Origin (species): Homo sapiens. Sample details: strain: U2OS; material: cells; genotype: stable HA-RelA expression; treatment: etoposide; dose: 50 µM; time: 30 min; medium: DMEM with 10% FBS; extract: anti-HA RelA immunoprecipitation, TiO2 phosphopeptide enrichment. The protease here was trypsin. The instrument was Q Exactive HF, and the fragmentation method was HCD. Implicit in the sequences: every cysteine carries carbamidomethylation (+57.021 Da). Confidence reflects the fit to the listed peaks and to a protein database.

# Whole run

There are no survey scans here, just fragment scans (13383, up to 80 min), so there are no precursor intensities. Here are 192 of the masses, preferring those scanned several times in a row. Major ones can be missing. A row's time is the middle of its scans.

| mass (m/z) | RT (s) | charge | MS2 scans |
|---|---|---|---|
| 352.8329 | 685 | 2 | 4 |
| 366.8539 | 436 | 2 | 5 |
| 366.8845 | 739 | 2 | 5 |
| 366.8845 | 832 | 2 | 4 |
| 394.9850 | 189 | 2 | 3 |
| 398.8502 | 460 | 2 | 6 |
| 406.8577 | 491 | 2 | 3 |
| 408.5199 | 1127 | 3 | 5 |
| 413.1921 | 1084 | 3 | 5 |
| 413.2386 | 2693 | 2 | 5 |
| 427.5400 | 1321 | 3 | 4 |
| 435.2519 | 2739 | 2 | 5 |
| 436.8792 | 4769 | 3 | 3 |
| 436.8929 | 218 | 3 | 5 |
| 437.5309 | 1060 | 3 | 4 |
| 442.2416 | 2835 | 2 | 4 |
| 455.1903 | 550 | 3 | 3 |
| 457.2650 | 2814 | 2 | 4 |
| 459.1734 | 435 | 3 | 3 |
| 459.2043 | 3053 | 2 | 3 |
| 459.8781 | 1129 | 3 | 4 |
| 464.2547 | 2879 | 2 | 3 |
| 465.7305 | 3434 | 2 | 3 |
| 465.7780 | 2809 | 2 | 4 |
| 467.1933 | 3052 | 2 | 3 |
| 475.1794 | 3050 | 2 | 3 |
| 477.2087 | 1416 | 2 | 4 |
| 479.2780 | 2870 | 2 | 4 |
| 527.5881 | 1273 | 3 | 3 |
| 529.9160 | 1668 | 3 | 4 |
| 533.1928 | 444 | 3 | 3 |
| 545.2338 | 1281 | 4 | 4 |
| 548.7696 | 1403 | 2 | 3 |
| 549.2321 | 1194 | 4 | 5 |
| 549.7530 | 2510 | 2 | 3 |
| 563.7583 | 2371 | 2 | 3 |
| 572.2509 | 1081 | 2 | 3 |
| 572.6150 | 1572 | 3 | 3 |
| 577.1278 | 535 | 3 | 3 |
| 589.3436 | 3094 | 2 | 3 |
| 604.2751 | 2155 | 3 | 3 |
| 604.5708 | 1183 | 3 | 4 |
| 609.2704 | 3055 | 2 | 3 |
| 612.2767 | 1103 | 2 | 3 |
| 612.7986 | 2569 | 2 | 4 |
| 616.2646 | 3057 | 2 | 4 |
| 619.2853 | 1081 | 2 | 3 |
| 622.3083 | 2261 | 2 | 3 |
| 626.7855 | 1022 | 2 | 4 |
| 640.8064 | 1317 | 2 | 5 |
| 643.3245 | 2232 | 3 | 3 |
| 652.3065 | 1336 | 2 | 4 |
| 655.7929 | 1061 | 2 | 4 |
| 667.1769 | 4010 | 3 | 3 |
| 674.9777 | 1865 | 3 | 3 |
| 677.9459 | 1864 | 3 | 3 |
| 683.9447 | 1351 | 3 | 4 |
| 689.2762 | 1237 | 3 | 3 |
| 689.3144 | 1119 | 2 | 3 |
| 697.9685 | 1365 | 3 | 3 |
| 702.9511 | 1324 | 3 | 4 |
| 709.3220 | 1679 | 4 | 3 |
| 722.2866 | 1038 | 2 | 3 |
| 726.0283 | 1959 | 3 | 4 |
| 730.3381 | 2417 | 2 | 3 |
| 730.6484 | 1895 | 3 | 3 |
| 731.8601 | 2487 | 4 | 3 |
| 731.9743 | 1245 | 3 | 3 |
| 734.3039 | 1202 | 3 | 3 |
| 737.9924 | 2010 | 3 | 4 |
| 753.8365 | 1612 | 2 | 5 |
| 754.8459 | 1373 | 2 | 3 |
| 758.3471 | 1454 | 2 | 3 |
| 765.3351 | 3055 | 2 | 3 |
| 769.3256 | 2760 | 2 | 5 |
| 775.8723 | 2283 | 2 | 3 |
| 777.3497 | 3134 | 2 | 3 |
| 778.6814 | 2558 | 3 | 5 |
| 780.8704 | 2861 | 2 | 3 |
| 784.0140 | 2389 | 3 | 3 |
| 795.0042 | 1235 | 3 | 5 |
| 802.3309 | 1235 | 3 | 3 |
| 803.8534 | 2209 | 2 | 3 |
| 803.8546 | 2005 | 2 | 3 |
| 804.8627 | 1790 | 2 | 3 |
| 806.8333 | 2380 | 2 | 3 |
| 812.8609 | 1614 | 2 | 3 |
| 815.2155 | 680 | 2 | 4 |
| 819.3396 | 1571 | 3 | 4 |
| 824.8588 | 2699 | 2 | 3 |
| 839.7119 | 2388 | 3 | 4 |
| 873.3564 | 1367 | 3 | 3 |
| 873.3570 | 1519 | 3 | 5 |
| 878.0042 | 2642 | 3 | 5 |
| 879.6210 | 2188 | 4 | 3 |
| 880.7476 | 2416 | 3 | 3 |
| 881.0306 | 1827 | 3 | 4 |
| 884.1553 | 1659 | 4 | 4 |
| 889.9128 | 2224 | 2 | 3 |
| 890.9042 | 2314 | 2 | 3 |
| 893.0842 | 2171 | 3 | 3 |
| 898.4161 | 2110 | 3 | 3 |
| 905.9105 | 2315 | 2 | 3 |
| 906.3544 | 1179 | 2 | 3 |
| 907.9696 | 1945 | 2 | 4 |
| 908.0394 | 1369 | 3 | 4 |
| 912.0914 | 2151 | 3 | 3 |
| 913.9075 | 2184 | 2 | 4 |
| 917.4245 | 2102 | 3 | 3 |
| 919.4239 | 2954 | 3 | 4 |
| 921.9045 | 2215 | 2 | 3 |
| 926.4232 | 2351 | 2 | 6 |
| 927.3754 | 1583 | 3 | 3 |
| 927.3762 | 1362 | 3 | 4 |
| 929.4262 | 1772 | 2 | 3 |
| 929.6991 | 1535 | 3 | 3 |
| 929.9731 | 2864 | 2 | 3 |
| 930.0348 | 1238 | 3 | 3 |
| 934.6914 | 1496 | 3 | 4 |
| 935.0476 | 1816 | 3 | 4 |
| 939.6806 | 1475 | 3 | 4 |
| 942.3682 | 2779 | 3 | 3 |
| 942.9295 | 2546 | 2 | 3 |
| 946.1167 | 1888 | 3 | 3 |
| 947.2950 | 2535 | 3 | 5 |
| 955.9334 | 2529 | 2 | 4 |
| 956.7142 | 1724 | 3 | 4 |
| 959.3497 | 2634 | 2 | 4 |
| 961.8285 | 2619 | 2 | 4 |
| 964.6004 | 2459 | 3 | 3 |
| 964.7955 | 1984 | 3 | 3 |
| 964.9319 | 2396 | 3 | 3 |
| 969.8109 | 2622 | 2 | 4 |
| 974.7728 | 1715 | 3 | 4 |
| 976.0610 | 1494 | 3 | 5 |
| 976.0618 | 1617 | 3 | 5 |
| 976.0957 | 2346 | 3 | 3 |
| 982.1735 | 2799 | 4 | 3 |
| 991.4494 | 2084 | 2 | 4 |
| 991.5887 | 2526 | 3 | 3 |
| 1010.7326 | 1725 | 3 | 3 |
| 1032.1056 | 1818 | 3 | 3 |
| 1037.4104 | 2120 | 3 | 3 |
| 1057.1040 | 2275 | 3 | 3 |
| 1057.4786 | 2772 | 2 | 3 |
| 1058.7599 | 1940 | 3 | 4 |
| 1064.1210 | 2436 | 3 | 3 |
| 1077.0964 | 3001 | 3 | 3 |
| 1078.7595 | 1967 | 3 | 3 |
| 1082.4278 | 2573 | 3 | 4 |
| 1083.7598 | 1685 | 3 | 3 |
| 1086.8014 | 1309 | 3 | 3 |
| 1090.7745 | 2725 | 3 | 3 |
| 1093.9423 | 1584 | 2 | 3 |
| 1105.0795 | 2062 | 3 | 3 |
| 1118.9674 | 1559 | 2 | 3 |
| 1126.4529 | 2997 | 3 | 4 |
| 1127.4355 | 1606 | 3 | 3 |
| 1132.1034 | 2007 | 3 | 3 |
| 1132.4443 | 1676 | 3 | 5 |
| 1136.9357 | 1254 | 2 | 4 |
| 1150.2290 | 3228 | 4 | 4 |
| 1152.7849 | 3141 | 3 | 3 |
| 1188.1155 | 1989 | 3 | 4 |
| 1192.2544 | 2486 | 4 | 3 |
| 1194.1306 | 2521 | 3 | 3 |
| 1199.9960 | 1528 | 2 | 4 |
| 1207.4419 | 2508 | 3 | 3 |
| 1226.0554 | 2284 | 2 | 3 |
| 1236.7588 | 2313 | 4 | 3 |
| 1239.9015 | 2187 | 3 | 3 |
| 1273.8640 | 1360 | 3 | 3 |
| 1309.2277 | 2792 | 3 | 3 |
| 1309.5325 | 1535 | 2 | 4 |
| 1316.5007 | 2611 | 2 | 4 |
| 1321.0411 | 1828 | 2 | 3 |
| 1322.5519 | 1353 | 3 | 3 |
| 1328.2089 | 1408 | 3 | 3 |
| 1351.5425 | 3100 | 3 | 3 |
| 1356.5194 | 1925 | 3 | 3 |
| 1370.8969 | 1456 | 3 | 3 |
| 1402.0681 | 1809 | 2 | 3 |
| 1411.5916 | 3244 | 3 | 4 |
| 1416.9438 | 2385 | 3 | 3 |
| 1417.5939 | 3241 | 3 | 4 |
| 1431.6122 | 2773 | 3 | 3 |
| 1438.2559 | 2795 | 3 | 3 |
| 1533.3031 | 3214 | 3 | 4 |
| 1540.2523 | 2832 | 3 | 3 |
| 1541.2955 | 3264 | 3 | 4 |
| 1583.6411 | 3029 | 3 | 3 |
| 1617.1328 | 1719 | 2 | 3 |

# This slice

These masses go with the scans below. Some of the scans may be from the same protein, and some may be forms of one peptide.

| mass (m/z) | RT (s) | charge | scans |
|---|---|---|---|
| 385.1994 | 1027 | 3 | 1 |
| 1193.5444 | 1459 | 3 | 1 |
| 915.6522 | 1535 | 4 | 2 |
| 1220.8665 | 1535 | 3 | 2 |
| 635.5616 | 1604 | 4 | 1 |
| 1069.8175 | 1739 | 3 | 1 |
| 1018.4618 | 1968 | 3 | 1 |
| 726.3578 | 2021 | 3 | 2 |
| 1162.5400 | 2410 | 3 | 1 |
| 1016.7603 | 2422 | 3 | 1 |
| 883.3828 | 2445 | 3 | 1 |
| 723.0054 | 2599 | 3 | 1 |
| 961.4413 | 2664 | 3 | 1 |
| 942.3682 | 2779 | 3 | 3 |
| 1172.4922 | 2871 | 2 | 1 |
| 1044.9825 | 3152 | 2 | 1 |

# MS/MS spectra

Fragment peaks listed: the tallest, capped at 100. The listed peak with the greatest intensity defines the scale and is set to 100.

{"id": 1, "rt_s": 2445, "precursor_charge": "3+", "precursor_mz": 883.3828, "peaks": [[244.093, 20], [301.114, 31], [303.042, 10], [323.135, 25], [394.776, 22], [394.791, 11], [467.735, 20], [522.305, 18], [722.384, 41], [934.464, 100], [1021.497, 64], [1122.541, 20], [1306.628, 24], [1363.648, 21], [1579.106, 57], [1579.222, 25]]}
Proposed peptide: [Gln->pyro-Glu]-QPNEGSSSQEEEGPSTSPDAESLFR
Conf.: probable, 90%
Other possibilities: -
Matched peaks: 934.464 (y8) | 1021.497 (y9) | 722.384 (y6) | 301.114 (int. NEG) | 323.135 (b3) | 1306.628 (y12) | 1363.648 (y13) | 1122.541 (y10) | 467.735 (y8 2+) | 244.093 (int. NE) | 522.305 (y4)

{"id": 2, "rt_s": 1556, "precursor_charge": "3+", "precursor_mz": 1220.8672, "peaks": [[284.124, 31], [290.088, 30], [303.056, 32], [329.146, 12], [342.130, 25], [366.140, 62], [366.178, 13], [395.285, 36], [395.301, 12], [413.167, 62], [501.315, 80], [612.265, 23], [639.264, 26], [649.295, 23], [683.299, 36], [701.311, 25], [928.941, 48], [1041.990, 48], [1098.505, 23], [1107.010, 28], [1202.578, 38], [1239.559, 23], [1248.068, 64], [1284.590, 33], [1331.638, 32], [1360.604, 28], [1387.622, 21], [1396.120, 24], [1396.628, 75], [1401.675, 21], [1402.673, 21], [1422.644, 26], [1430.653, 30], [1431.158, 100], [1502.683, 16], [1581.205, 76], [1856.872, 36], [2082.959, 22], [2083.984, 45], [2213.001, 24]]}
Proposed peptide: AQETEAAPS[Phospho]QAPADEPEPESAAAQSQENQDTRPK isolated at M+2
Conf.: possible, 55%
Other possibilities: -
Matched peaks: 1431.158 (y27-H3PO4 2+ iso1) | 501.315 (y4) | 1248.068 (y23 2+) | 413.167 (b4-NH3) | 928.941 (y17 2+) | 1041.990 (y19 2+) | 1202.578 (y10) | 683.299 (b7-H2O) | 1856.872 (y17) | 284.124 (int. PAD) | 1430.653 (y27-H3PO4 2+) | 639.264 (int. PADEPE) | 342.130 (int. DEP) | 701.311 (b7) | 612.265 (b6-H2O) | 1239.559 (y23-NH3 2+) | 2082.959 (y19) | 1402.673 (y12 iso1) | 1401.675 (y12) | 329.146 (b3)

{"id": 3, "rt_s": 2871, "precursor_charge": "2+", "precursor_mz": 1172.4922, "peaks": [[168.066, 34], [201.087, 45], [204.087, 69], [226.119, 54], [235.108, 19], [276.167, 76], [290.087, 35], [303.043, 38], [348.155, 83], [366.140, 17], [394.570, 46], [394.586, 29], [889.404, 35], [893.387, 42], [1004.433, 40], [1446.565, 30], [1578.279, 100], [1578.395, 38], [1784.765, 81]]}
Proposed peptide: AEFIPQLES[Phospho]EDDTSYFDTR isolated at M+1
Conf.: probable, 90%
Other possibilities: -
Matched peaks: 348.155 (b3) | 1784.765 (y15-H3PO4) | 276.167 (y2) | 226.119 (int. PQ) | 201.087 (b2) | 1004.433 (y8) | 889.404 (y7) | 1446.565 (y12-H3PO4)

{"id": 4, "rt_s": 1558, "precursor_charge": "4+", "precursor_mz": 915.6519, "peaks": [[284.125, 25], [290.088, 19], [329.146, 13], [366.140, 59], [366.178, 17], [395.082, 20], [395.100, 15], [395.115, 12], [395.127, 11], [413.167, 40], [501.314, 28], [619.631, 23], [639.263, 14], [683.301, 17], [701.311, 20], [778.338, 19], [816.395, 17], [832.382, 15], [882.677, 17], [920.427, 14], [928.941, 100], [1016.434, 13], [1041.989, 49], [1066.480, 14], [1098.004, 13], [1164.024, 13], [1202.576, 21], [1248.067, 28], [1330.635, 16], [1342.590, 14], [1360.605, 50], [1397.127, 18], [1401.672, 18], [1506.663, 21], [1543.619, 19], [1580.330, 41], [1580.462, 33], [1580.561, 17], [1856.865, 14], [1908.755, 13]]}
Proposed peptide: AQETEAAPS[Phospho]QAPADEPEPESAAAQSQENQDTRPK isolated at M+1
Conf.: likely, 80%
Other possibilities: AQET[Phospho]EAAPSQAPADEPEPESAAAQSQENQDTRPK isolated at M+1 (unlikely, 5%)
The peaks do not settle the modification site.
Matched peaks (best match): 928.941 (y17 2+) | 1041.989 (y19 2+) | 413.167 (b4-NH3) | 1248.067 (y23 2+) | 501.314 (y4) | 284.125 (int. PAD) | 619.631 (y17 3+) | 1202.576 (y10) | 701.311 (b7) | 1401.672 (y12) | 683.301 (b7-H2O) | 1330.635 (y11) | 832.382 (y23 3+) | 1066.480 (b11-H3PO4) | 920.427 (y17-NH3 2+) | 1856.865 (y17) | 639.263 (int. PADEPE) | 329.146 (b3) | 1164.024 (y21 2+) | 1098.004 (y20-NH3 2+)

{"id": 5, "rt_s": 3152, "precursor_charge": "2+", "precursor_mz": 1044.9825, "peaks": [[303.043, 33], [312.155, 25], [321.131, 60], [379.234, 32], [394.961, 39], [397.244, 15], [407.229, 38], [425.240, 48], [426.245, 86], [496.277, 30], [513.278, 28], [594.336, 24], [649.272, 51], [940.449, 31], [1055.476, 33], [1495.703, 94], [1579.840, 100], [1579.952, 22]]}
Proposed peptide: [Gln->pyro-Glu]-QISLAPETLDSSGDVS[Phospho]PGPR
Conf.: likely, 65%
Other possibilities: [Gln->pyro-Glu]-QISLAPETLDSS[Phospho]GDVSPGPR (unlikely, 10%); [Gln->pyro-Glu]-QISLAPETLDS[Phospho]SGDVSPGPR (unlikely, 10%)
The peaks do not settle the modification site.
Matched peaks (best match): 1495.703 (y15-H3PO4) | 426.245 (y4) | 425.240 (b4) | 407.229 (b4-H2O) | 1055.476 (y11-H3PO4) | 940.449 (y10-H3PO4) | 496.277 (b5) | 312.155 (b3) | 594.336 (y6-H3PO4) | 397.244 (a4)

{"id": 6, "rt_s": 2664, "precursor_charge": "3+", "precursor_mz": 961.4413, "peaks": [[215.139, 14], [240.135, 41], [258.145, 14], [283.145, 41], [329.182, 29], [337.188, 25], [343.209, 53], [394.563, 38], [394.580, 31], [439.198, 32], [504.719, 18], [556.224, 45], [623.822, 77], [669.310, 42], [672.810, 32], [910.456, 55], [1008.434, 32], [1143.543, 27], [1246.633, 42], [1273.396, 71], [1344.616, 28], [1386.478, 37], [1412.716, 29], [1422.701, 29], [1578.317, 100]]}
Proposed peptide: ASVAVSSFEHAGPSLPGLS[Phospho]PGACS[Phospho]LPAR
Conf.: possible, 60%
Other possibilities: -
Matched peaks: 910.456 (y9-H3PO4) | 343.209 (y3) | 240.135 (b3-H2O) | 672.810 (y13-H3PO4 2+) | 1008.434 (y9) | 1422.701 (b15-H2O) | 329.182 (b4) | 1344.616 (y13-H3PO4) | 1143.543 (b12) | 504.719 (y9 2+) | 258.145 (b3)

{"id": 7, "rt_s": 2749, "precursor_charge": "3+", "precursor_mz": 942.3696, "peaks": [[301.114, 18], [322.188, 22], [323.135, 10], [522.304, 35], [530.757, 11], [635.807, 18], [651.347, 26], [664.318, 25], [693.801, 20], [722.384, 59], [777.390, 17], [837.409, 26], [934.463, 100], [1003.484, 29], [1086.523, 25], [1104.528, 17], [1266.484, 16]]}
Proposed peptide: QPNEGS[Phospho]SSQEEEGPSTS[Phospho]PDAESLFR
Conf.: unlikely, 30%
Other possibilities: QPNEGSS[Phospho]SQEEEGPSTS[Phospho]PDAESLFR (unlikely, 30%); QPNEGSSS[Phospho]QEEEGPSTS[Phospho]PDAESLFR (unlikely, 25%)
The peaks do not settle the modification site.
Matched peaks (best match): 934.463 (y8) | 722.384 (y6) | 522.304 (y4) | 1003.484 (y9-H3PO4) | 651.347 (y5) | 837.409 (y7) | 322.188 (y2) | 693.801 (y12 2+) | 301.114 (int. NEG) | 1104.528 (y10-H3PO4) | 323.135 (b3-NH3)

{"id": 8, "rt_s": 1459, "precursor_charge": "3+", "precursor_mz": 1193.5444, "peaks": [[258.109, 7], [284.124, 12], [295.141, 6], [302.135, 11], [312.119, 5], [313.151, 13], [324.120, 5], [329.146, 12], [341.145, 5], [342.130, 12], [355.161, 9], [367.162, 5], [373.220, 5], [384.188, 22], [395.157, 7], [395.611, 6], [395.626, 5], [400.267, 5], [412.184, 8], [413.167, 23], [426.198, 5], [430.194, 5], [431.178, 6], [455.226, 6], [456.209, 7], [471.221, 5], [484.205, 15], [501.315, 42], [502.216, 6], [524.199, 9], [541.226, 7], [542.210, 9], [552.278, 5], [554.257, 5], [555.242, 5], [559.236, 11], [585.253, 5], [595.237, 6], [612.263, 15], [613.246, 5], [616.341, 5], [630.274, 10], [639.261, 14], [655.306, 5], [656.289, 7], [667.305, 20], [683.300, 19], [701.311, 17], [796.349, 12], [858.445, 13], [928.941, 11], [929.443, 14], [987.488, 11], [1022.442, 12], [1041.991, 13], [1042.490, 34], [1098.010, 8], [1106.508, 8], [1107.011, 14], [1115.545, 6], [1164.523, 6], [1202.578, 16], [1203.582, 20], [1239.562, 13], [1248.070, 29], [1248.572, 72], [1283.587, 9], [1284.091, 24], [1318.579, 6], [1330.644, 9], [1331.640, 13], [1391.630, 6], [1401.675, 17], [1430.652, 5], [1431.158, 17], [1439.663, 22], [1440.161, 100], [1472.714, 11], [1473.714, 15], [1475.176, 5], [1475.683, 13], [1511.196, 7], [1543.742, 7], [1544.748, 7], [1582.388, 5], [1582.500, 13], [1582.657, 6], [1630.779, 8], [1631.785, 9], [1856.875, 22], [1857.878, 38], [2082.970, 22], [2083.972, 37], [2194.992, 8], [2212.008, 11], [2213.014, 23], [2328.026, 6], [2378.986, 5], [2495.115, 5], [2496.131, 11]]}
Proposed peptide: AQETEAAPSQAPADEPEPESAAAQSQENQDTRPK
Conf.: probable, 95%
Other possibilities: -
Matched peaks: 1248.572 (y23 2+ iso1) | 501.315 (y4) | 1857.878 (y17 iso1) | 2083.972 (y19 iso1) | 1248.070 (y23 2+) | 1284.091 (y24 2+ iso1) | 413.167 (b4-NH3) | 2213.014 (y20 iso1) | 1856.875 (y17) | 384.188 (int. APSQ) | 1439.663 (y27 2+) | 2082.970 (y19) | 1203.582 (y10 iso1) | 683.300 (b7-H2O) | 701.311 (b7) | 1431.158 (y27-NH3 2+) | 1401.675 (y12) | 1202.578 (y10) | 1473.714 (y13 iso1) | 612.263 (b6-H2O) | 1107.011 (y20 2+ iso1) | 929.443 (y17 2+ iso1) | 639.261 (int. PADEPE) | 1041.991 (y19 2+) | 313.151 (int. PSQ) | 1331.640 (y11 iso1) | 1475.683 (y28 2+ iso1) | 858.445 (y7) | 1239.562 (y23-NH3 2+) | 284.124 (int. PAD) | 329.146 (b3) | 342.130 (int. DEP) | 2496.131 (y23 iso1) | 2212.008 (y20) | 302.135 (int. TEA) | 928.941 (y17 2+) | 987.488 (y8) | 559.236 (b5) | 1472.714 (y13) | 630.274 (b6) | 355.161 (int. APAD) | 1631.785 (y15 iso1) | 1330.644 (y11) | 1283.587 (y24 2+) | 542.210 (b5-NH3) | 2194.992 (y20-NH3) | 1630.779 (y15) | 1106.508 (y20 2+) | 412.184 (b4-H2O) | 456.209 (int. PESAA) | 1544.748 (y14 iso1) | 541.226 (b5-H2O) | 1543.742 (y14) | 431.178 (int. ETEA) | 1164.523 (b12-NH3) | 1115.545 (y9) | 295.141 (int. PSQ-H2O) | 2495.115 (y23) | 616.341 (y5) | 400.267 (y3) | 312.119 (b3-NH3) | 613.246 (b6-NH3) | 552.278 (int. PSQAPA) | 430.194 (b4) | 324.120 (int. DEP-H2O) | 1475.176 (y28 2+) | 1430.652 (y27-H2O 2+)

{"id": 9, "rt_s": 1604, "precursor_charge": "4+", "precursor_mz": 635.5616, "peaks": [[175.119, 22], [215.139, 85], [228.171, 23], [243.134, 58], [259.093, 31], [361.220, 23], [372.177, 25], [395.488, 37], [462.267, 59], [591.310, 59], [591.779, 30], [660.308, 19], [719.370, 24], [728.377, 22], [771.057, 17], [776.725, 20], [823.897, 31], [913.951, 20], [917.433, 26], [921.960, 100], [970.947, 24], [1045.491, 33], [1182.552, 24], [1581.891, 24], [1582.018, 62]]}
Proposed peptide: LEEVKPVVEVHHQS[Phospho]EQETSVR
Conf.: confident, 99%
Other possibilities: -
Matched peaks: 921.960 (y16-H3PO4 2+) | 215.139 (a2) | 591.310 (y5) | 462.267 (y4) | 243.134 (b2) | 1045.491 (y9-H3PO4) | 823.897 (y14-H3PO4 2+) | 259.093 (int. EE) | 591.779 (y10-H3PO4 2+) | 917.433 (y8-H3PO4) | 372.177 (b3) | 1182.552 (y10-H3PO4) | 719.370 (y6) | 970.947 (y16 2+) | 361.220 (y3) | 228.171 (int. VK) | 175.119 (y1) | 660.308 (y11-H3PO4 2+)

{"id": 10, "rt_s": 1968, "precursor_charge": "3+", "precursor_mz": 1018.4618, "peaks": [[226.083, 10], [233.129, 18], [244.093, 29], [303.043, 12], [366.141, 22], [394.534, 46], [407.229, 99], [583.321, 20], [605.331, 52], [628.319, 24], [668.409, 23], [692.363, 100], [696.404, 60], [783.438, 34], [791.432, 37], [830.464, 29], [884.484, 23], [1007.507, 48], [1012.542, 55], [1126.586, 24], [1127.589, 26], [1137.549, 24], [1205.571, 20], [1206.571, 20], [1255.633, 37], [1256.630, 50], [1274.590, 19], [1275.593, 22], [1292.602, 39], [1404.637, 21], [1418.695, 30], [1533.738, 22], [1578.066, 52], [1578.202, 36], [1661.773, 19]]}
Proposed peptide: LREPSLSTQNEYNESS[Phospho]ESEVSPTPYK isolated at M+2
Conf.: probable, 90%
Other possibilities: -
Matched peaks: 692.363 (y6) | 407.229 (y3) | 696.404 (b6) | 1012.542 (b9) | 605.331 (y5) | 1256.630 (b11 iso1) | 1007.507 (y9) | 1292.602 (y12-H3PO4) | 791.432 (y7) | 1255.633 (b11) | 783.438 (b7) | 1418.695 (b12) | 244.093 (int. NE) | 1127.589 (b10 iso1) | 628.319 (b11 2+) | 1126.586 (b10) | 884.484 (b8) | 668.409 (a6) | 1206.571 (y11-H3PO4 iso1) | 583.321 (b5) | 1205.571 (y11-H3PO4) | 1661.773 (b14) | 226.083 (int. NE-H2O)

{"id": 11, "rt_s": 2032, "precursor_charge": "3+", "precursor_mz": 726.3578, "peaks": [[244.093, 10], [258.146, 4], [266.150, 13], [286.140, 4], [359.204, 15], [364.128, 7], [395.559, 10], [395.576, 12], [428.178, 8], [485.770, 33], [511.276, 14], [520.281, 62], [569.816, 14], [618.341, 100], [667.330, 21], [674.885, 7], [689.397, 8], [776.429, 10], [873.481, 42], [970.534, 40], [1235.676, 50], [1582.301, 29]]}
Proposed peptide: DGLNQTTIPVS[Phospho]PPSTTKPSR isolated at M+1
Conf.: probable, 90%
Other possibilities: -
Matched peaks: 618.341 (y12-H3PO4 2+) | 520.281 (y10-H3PO4 2+) | 1235.676 (y12-H3PO4) | 873.481 (y8) | 970.534 (y9) | 485.770 (y9 2+) | 667.330 (y12 2+) | 359.204 (y3) | 569.816 (y11-H3PO4 2+) | 776.429 (y7) | 689.397 (y6) | 674.885 (y13-H3PO4 2+) | 364.128 (int. PVS[Phospho]) | 286.140 (b3) | 258.146 (a3)

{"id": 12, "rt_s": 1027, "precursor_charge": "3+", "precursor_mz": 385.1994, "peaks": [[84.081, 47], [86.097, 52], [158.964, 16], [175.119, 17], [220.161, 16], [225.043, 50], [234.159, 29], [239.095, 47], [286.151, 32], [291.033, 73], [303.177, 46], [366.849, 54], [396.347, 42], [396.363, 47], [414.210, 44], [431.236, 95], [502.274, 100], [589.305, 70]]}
Proposed peptide: KRS[Phospho]ISAQQR
Conf.: confident, 99%
Other possibilities: -
Matched peaks: 502.274 (y4) | 431.236 (y3) | 589.305 (y5) | 86.097 (immonium L/I) | 84.081 (immonium K-NH3) | 303.177 (y2) | 414.210 (y3-NH3) | 286.151 (y2-NH3) | 234.159 (b4-H3PO4 2+) | 175.119 (y1)

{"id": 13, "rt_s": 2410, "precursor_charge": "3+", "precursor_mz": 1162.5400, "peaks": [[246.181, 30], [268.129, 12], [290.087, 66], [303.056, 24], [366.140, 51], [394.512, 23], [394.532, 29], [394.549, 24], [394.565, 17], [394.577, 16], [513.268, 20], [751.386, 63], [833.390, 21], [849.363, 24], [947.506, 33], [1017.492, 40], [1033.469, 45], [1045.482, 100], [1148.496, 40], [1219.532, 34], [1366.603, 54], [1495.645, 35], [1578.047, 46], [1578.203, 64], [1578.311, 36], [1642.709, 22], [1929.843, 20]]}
Proposed peptide: APQAGS[Phospho]RTPVPSTVQANTFEFADAEEDDEVKV
Conf.: possible, 55%
Other possibilities: APQAGSRT[Phospho]PVPSTVQANTFEFADAEEDDEVKV (unlikely, 35%)
The peaks do not settle the modification site.
Matched peaks (best match): 1045.482 (b10) | 751.386 (b8-H3PO4) | 1366.603 (y12) | 1033.469 (y9) | 1017.492 (a10) | 1148.496 (y10) | 1495.645 (y13) | 1219.532 (y11) | 947.506 (b10-H3PO4) | 246.181 (y2) | 849.363 (b8) | 1642.709 (y14) | 833.390 (y7) | 513.268 (int. PSTVQ)

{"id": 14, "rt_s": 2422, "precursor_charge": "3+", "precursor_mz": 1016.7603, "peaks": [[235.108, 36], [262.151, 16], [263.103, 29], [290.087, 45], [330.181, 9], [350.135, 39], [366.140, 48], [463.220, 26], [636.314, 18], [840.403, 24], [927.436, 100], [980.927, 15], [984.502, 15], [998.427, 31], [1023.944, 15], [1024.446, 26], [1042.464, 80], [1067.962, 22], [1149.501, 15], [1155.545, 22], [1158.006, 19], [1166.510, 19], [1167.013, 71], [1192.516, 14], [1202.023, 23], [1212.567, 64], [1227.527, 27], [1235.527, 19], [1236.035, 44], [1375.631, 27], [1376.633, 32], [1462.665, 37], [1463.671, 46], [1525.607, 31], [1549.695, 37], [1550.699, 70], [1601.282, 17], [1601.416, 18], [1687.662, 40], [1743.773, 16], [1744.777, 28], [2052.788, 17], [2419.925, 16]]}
Proposed peptide: LSFDSS[Phospho]PTSSTDGHSSYGLDSGFCTISR
Conf.: probable, 85%
Other possibilities: LSFDS[Phospho]SPTSSTDGHSSYGLDSGFCTISR (unlikely, 10%)
The peaks do not settle the modification site.
Matched peaks (best match): 927.436 (y8) | 1042.464 (y9) | 1212.567 (y11) | 1463.671 (y13 iso1) | 350.135 (int. SFD) | 1462.665 (y13) | 1549.695 (y14) | 235.108 (int. SF) | 1376.633 (y12 iso1) | 263.103 (int. FD) | 1744.777 (y16 iso1) | 1375.631 (y12) | 463.220 (b4) | 1024.446 (y9-H2O) | 840.403 (y7) | 1155.545 (y10) | 1166.510 (y22 2+) | 636.314 (y5) | 262.151 (y2) | 1743.773 (y16) | 1023.944 (y19 2+) | 330.181 (b3-H2O)

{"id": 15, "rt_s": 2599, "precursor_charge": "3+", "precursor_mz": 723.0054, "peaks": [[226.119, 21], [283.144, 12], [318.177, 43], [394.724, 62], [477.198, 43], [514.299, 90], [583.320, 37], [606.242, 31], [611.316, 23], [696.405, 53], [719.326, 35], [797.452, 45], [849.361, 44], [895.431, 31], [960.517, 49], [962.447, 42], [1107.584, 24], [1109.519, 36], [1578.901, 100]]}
Proposed peptide: DKPTYDEIFYTLS[Phospho]PVNGK
Conf.: probable, 90%
Other possibilities: -
Matched peaks: 514.299 (y5) | 696.405 (y7-H3PO4) | 960.517 (y9-H3PO4) | 797.452 (y8-H3PO4) | 849.361 (b7) | 318.177 (y3) | 477.198 (int. PTYD) | 962.447 (b8) | 583.320 (y6-H3PO4) | 1109.519 (b9) | 719.326 (int. PTYDEI) | 895.431 (y8) | 606.242 (int. PTYDE) | 1107.584 (y10-H3PO4) | 226.119 (b2-H2O)

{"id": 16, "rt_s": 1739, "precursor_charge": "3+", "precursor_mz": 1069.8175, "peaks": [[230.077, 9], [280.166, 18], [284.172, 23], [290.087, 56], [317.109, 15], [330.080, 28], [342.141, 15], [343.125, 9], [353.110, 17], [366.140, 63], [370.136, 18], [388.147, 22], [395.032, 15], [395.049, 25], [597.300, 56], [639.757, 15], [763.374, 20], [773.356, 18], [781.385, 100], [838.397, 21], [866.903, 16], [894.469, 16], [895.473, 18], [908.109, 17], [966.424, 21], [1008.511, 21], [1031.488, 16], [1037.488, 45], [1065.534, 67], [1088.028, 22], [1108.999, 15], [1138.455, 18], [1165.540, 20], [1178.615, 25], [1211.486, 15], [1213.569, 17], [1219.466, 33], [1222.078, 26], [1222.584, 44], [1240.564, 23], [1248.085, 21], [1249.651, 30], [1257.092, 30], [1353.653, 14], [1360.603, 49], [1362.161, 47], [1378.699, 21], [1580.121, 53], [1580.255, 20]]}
Proposed peptide: GGDSAPLS[Phospho]PGDKEDASHQEALGNLPSPSEHK
Conf.: probable, 90%
Other possibilities: -
Matched peaks: 781.385 (y7) | 1065.534 (y10) | 597.300 (y5) | 1222.584 (y23 2+ iso1) | 1249.651 (y12) | 1257.092 (b26-H3PO4 2+) | 1222.078 (y23 2+) | 1178.615 (y11) | 284.172 (y2) | 388.147 (b5) | 966.424 (b20-H3PO4 2+) | 1008.511 (y9) | 1378.699 (y13) | 763.374 (y7-H2O) | 370.136 (b5-H2O) | 895.473 (y8 iso1) | 1213.569 (b25-H3PO4 2+) | 894.469 (y8) | 317.109 (b4) | 230.077 (b3)

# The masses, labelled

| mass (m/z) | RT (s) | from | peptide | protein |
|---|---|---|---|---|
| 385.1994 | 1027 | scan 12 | KRS[Phospho]ISAQQR | ARHGEF40 |
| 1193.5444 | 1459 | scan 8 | AQETEAAPSQAPADEPEPESAAAQSQENQDTRPK | MAGED2 |
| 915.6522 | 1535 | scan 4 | AQETEAAPS[Phospho]QAPADEPEPESAAAQSQENQDTRPK isolated at M+1 (site uncertain) | MAGED2 |
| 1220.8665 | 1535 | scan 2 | AQETEAAPS[Phospho]QAPADEPEPESAAAQSQENQDTRPK isolated at M+2 (uncertain) | MAGED2, if the peptide is right |
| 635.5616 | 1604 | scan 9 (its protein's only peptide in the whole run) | LEEVKPVVEVHHQS[Phospho]EQETSVR | DST (rests on one peptide) |
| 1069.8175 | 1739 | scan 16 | GGDSAPLS[Phospho]PGDKEDASHQEALGNLPSPSEHK | ARHGEF40 |
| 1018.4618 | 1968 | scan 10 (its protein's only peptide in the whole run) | LREPSLSTQNEYNESS[Phospho]ESEVSPTPYK isolated at M+2 | BNC2 (rests on one peptide) |
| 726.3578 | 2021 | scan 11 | DGLNQTTIPVS[Phospho]PPSTTKPSR isolated at M+1 | LARP4 |
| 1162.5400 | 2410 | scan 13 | APQAGS[Phospho]RTPVPSTVQANTFEFADAEEDDEVKV (site uncertain) | CDC42EP1 |
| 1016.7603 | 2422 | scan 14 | LSFDSS[Phospho]PTSSTDGHSSYGLDSGFCTISR (site uncertain) | CDC42EP1 |
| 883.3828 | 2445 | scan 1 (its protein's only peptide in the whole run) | [Gln->pyro-Glu]-QPNEGSSSQEEEGPSTSPDAESLFR | MAGEA4 (rests on one peptide) |
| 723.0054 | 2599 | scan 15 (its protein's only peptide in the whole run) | DKPTYDEIFYTLS[Phospho]PVNGK | EHD1 (rests on one peptide) |
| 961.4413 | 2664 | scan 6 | ASVAVSSFEHAGPSLPGLS[Phospho]PGACS[Phospho]LPAR (uncertain) | ARHGEF40, if the peptide is right |
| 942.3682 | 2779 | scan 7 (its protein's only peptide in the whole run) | QPNEGS[Phospho]SSQEEEGPSTS[Phospho]PDAESLFR (site uncertain) | MAGEA4 (rests on one peptide) |
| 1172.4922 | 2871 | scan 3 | AEFIPQLES[Phospho]EDDTSYFDTR isolated at M+1 | MAST2 (or a close relative) |
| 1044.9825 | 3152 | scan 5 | [Gln->pyro-Glu]-QISLAPETLDSSGDVS[Phospho]PGPR (site uncertain) | ARHGEF40 |

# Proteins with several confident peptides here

- Scans 5, 12 and 16: 3 peptides of Rho guanine nucleotide exchange factor 40 (ARHGEF40, Q8TER5). These scans cover residues 394-424, 1080-1088 and 1459-1478 of its 1519 residues. Scan 6 may belong here too.
- Scans 13 and 14: 2 peptides of Cdc42 effector protein 1 (CDC42EP1, Q00587). These scans cover residues 138-165 and 360-391 of its 391 residues.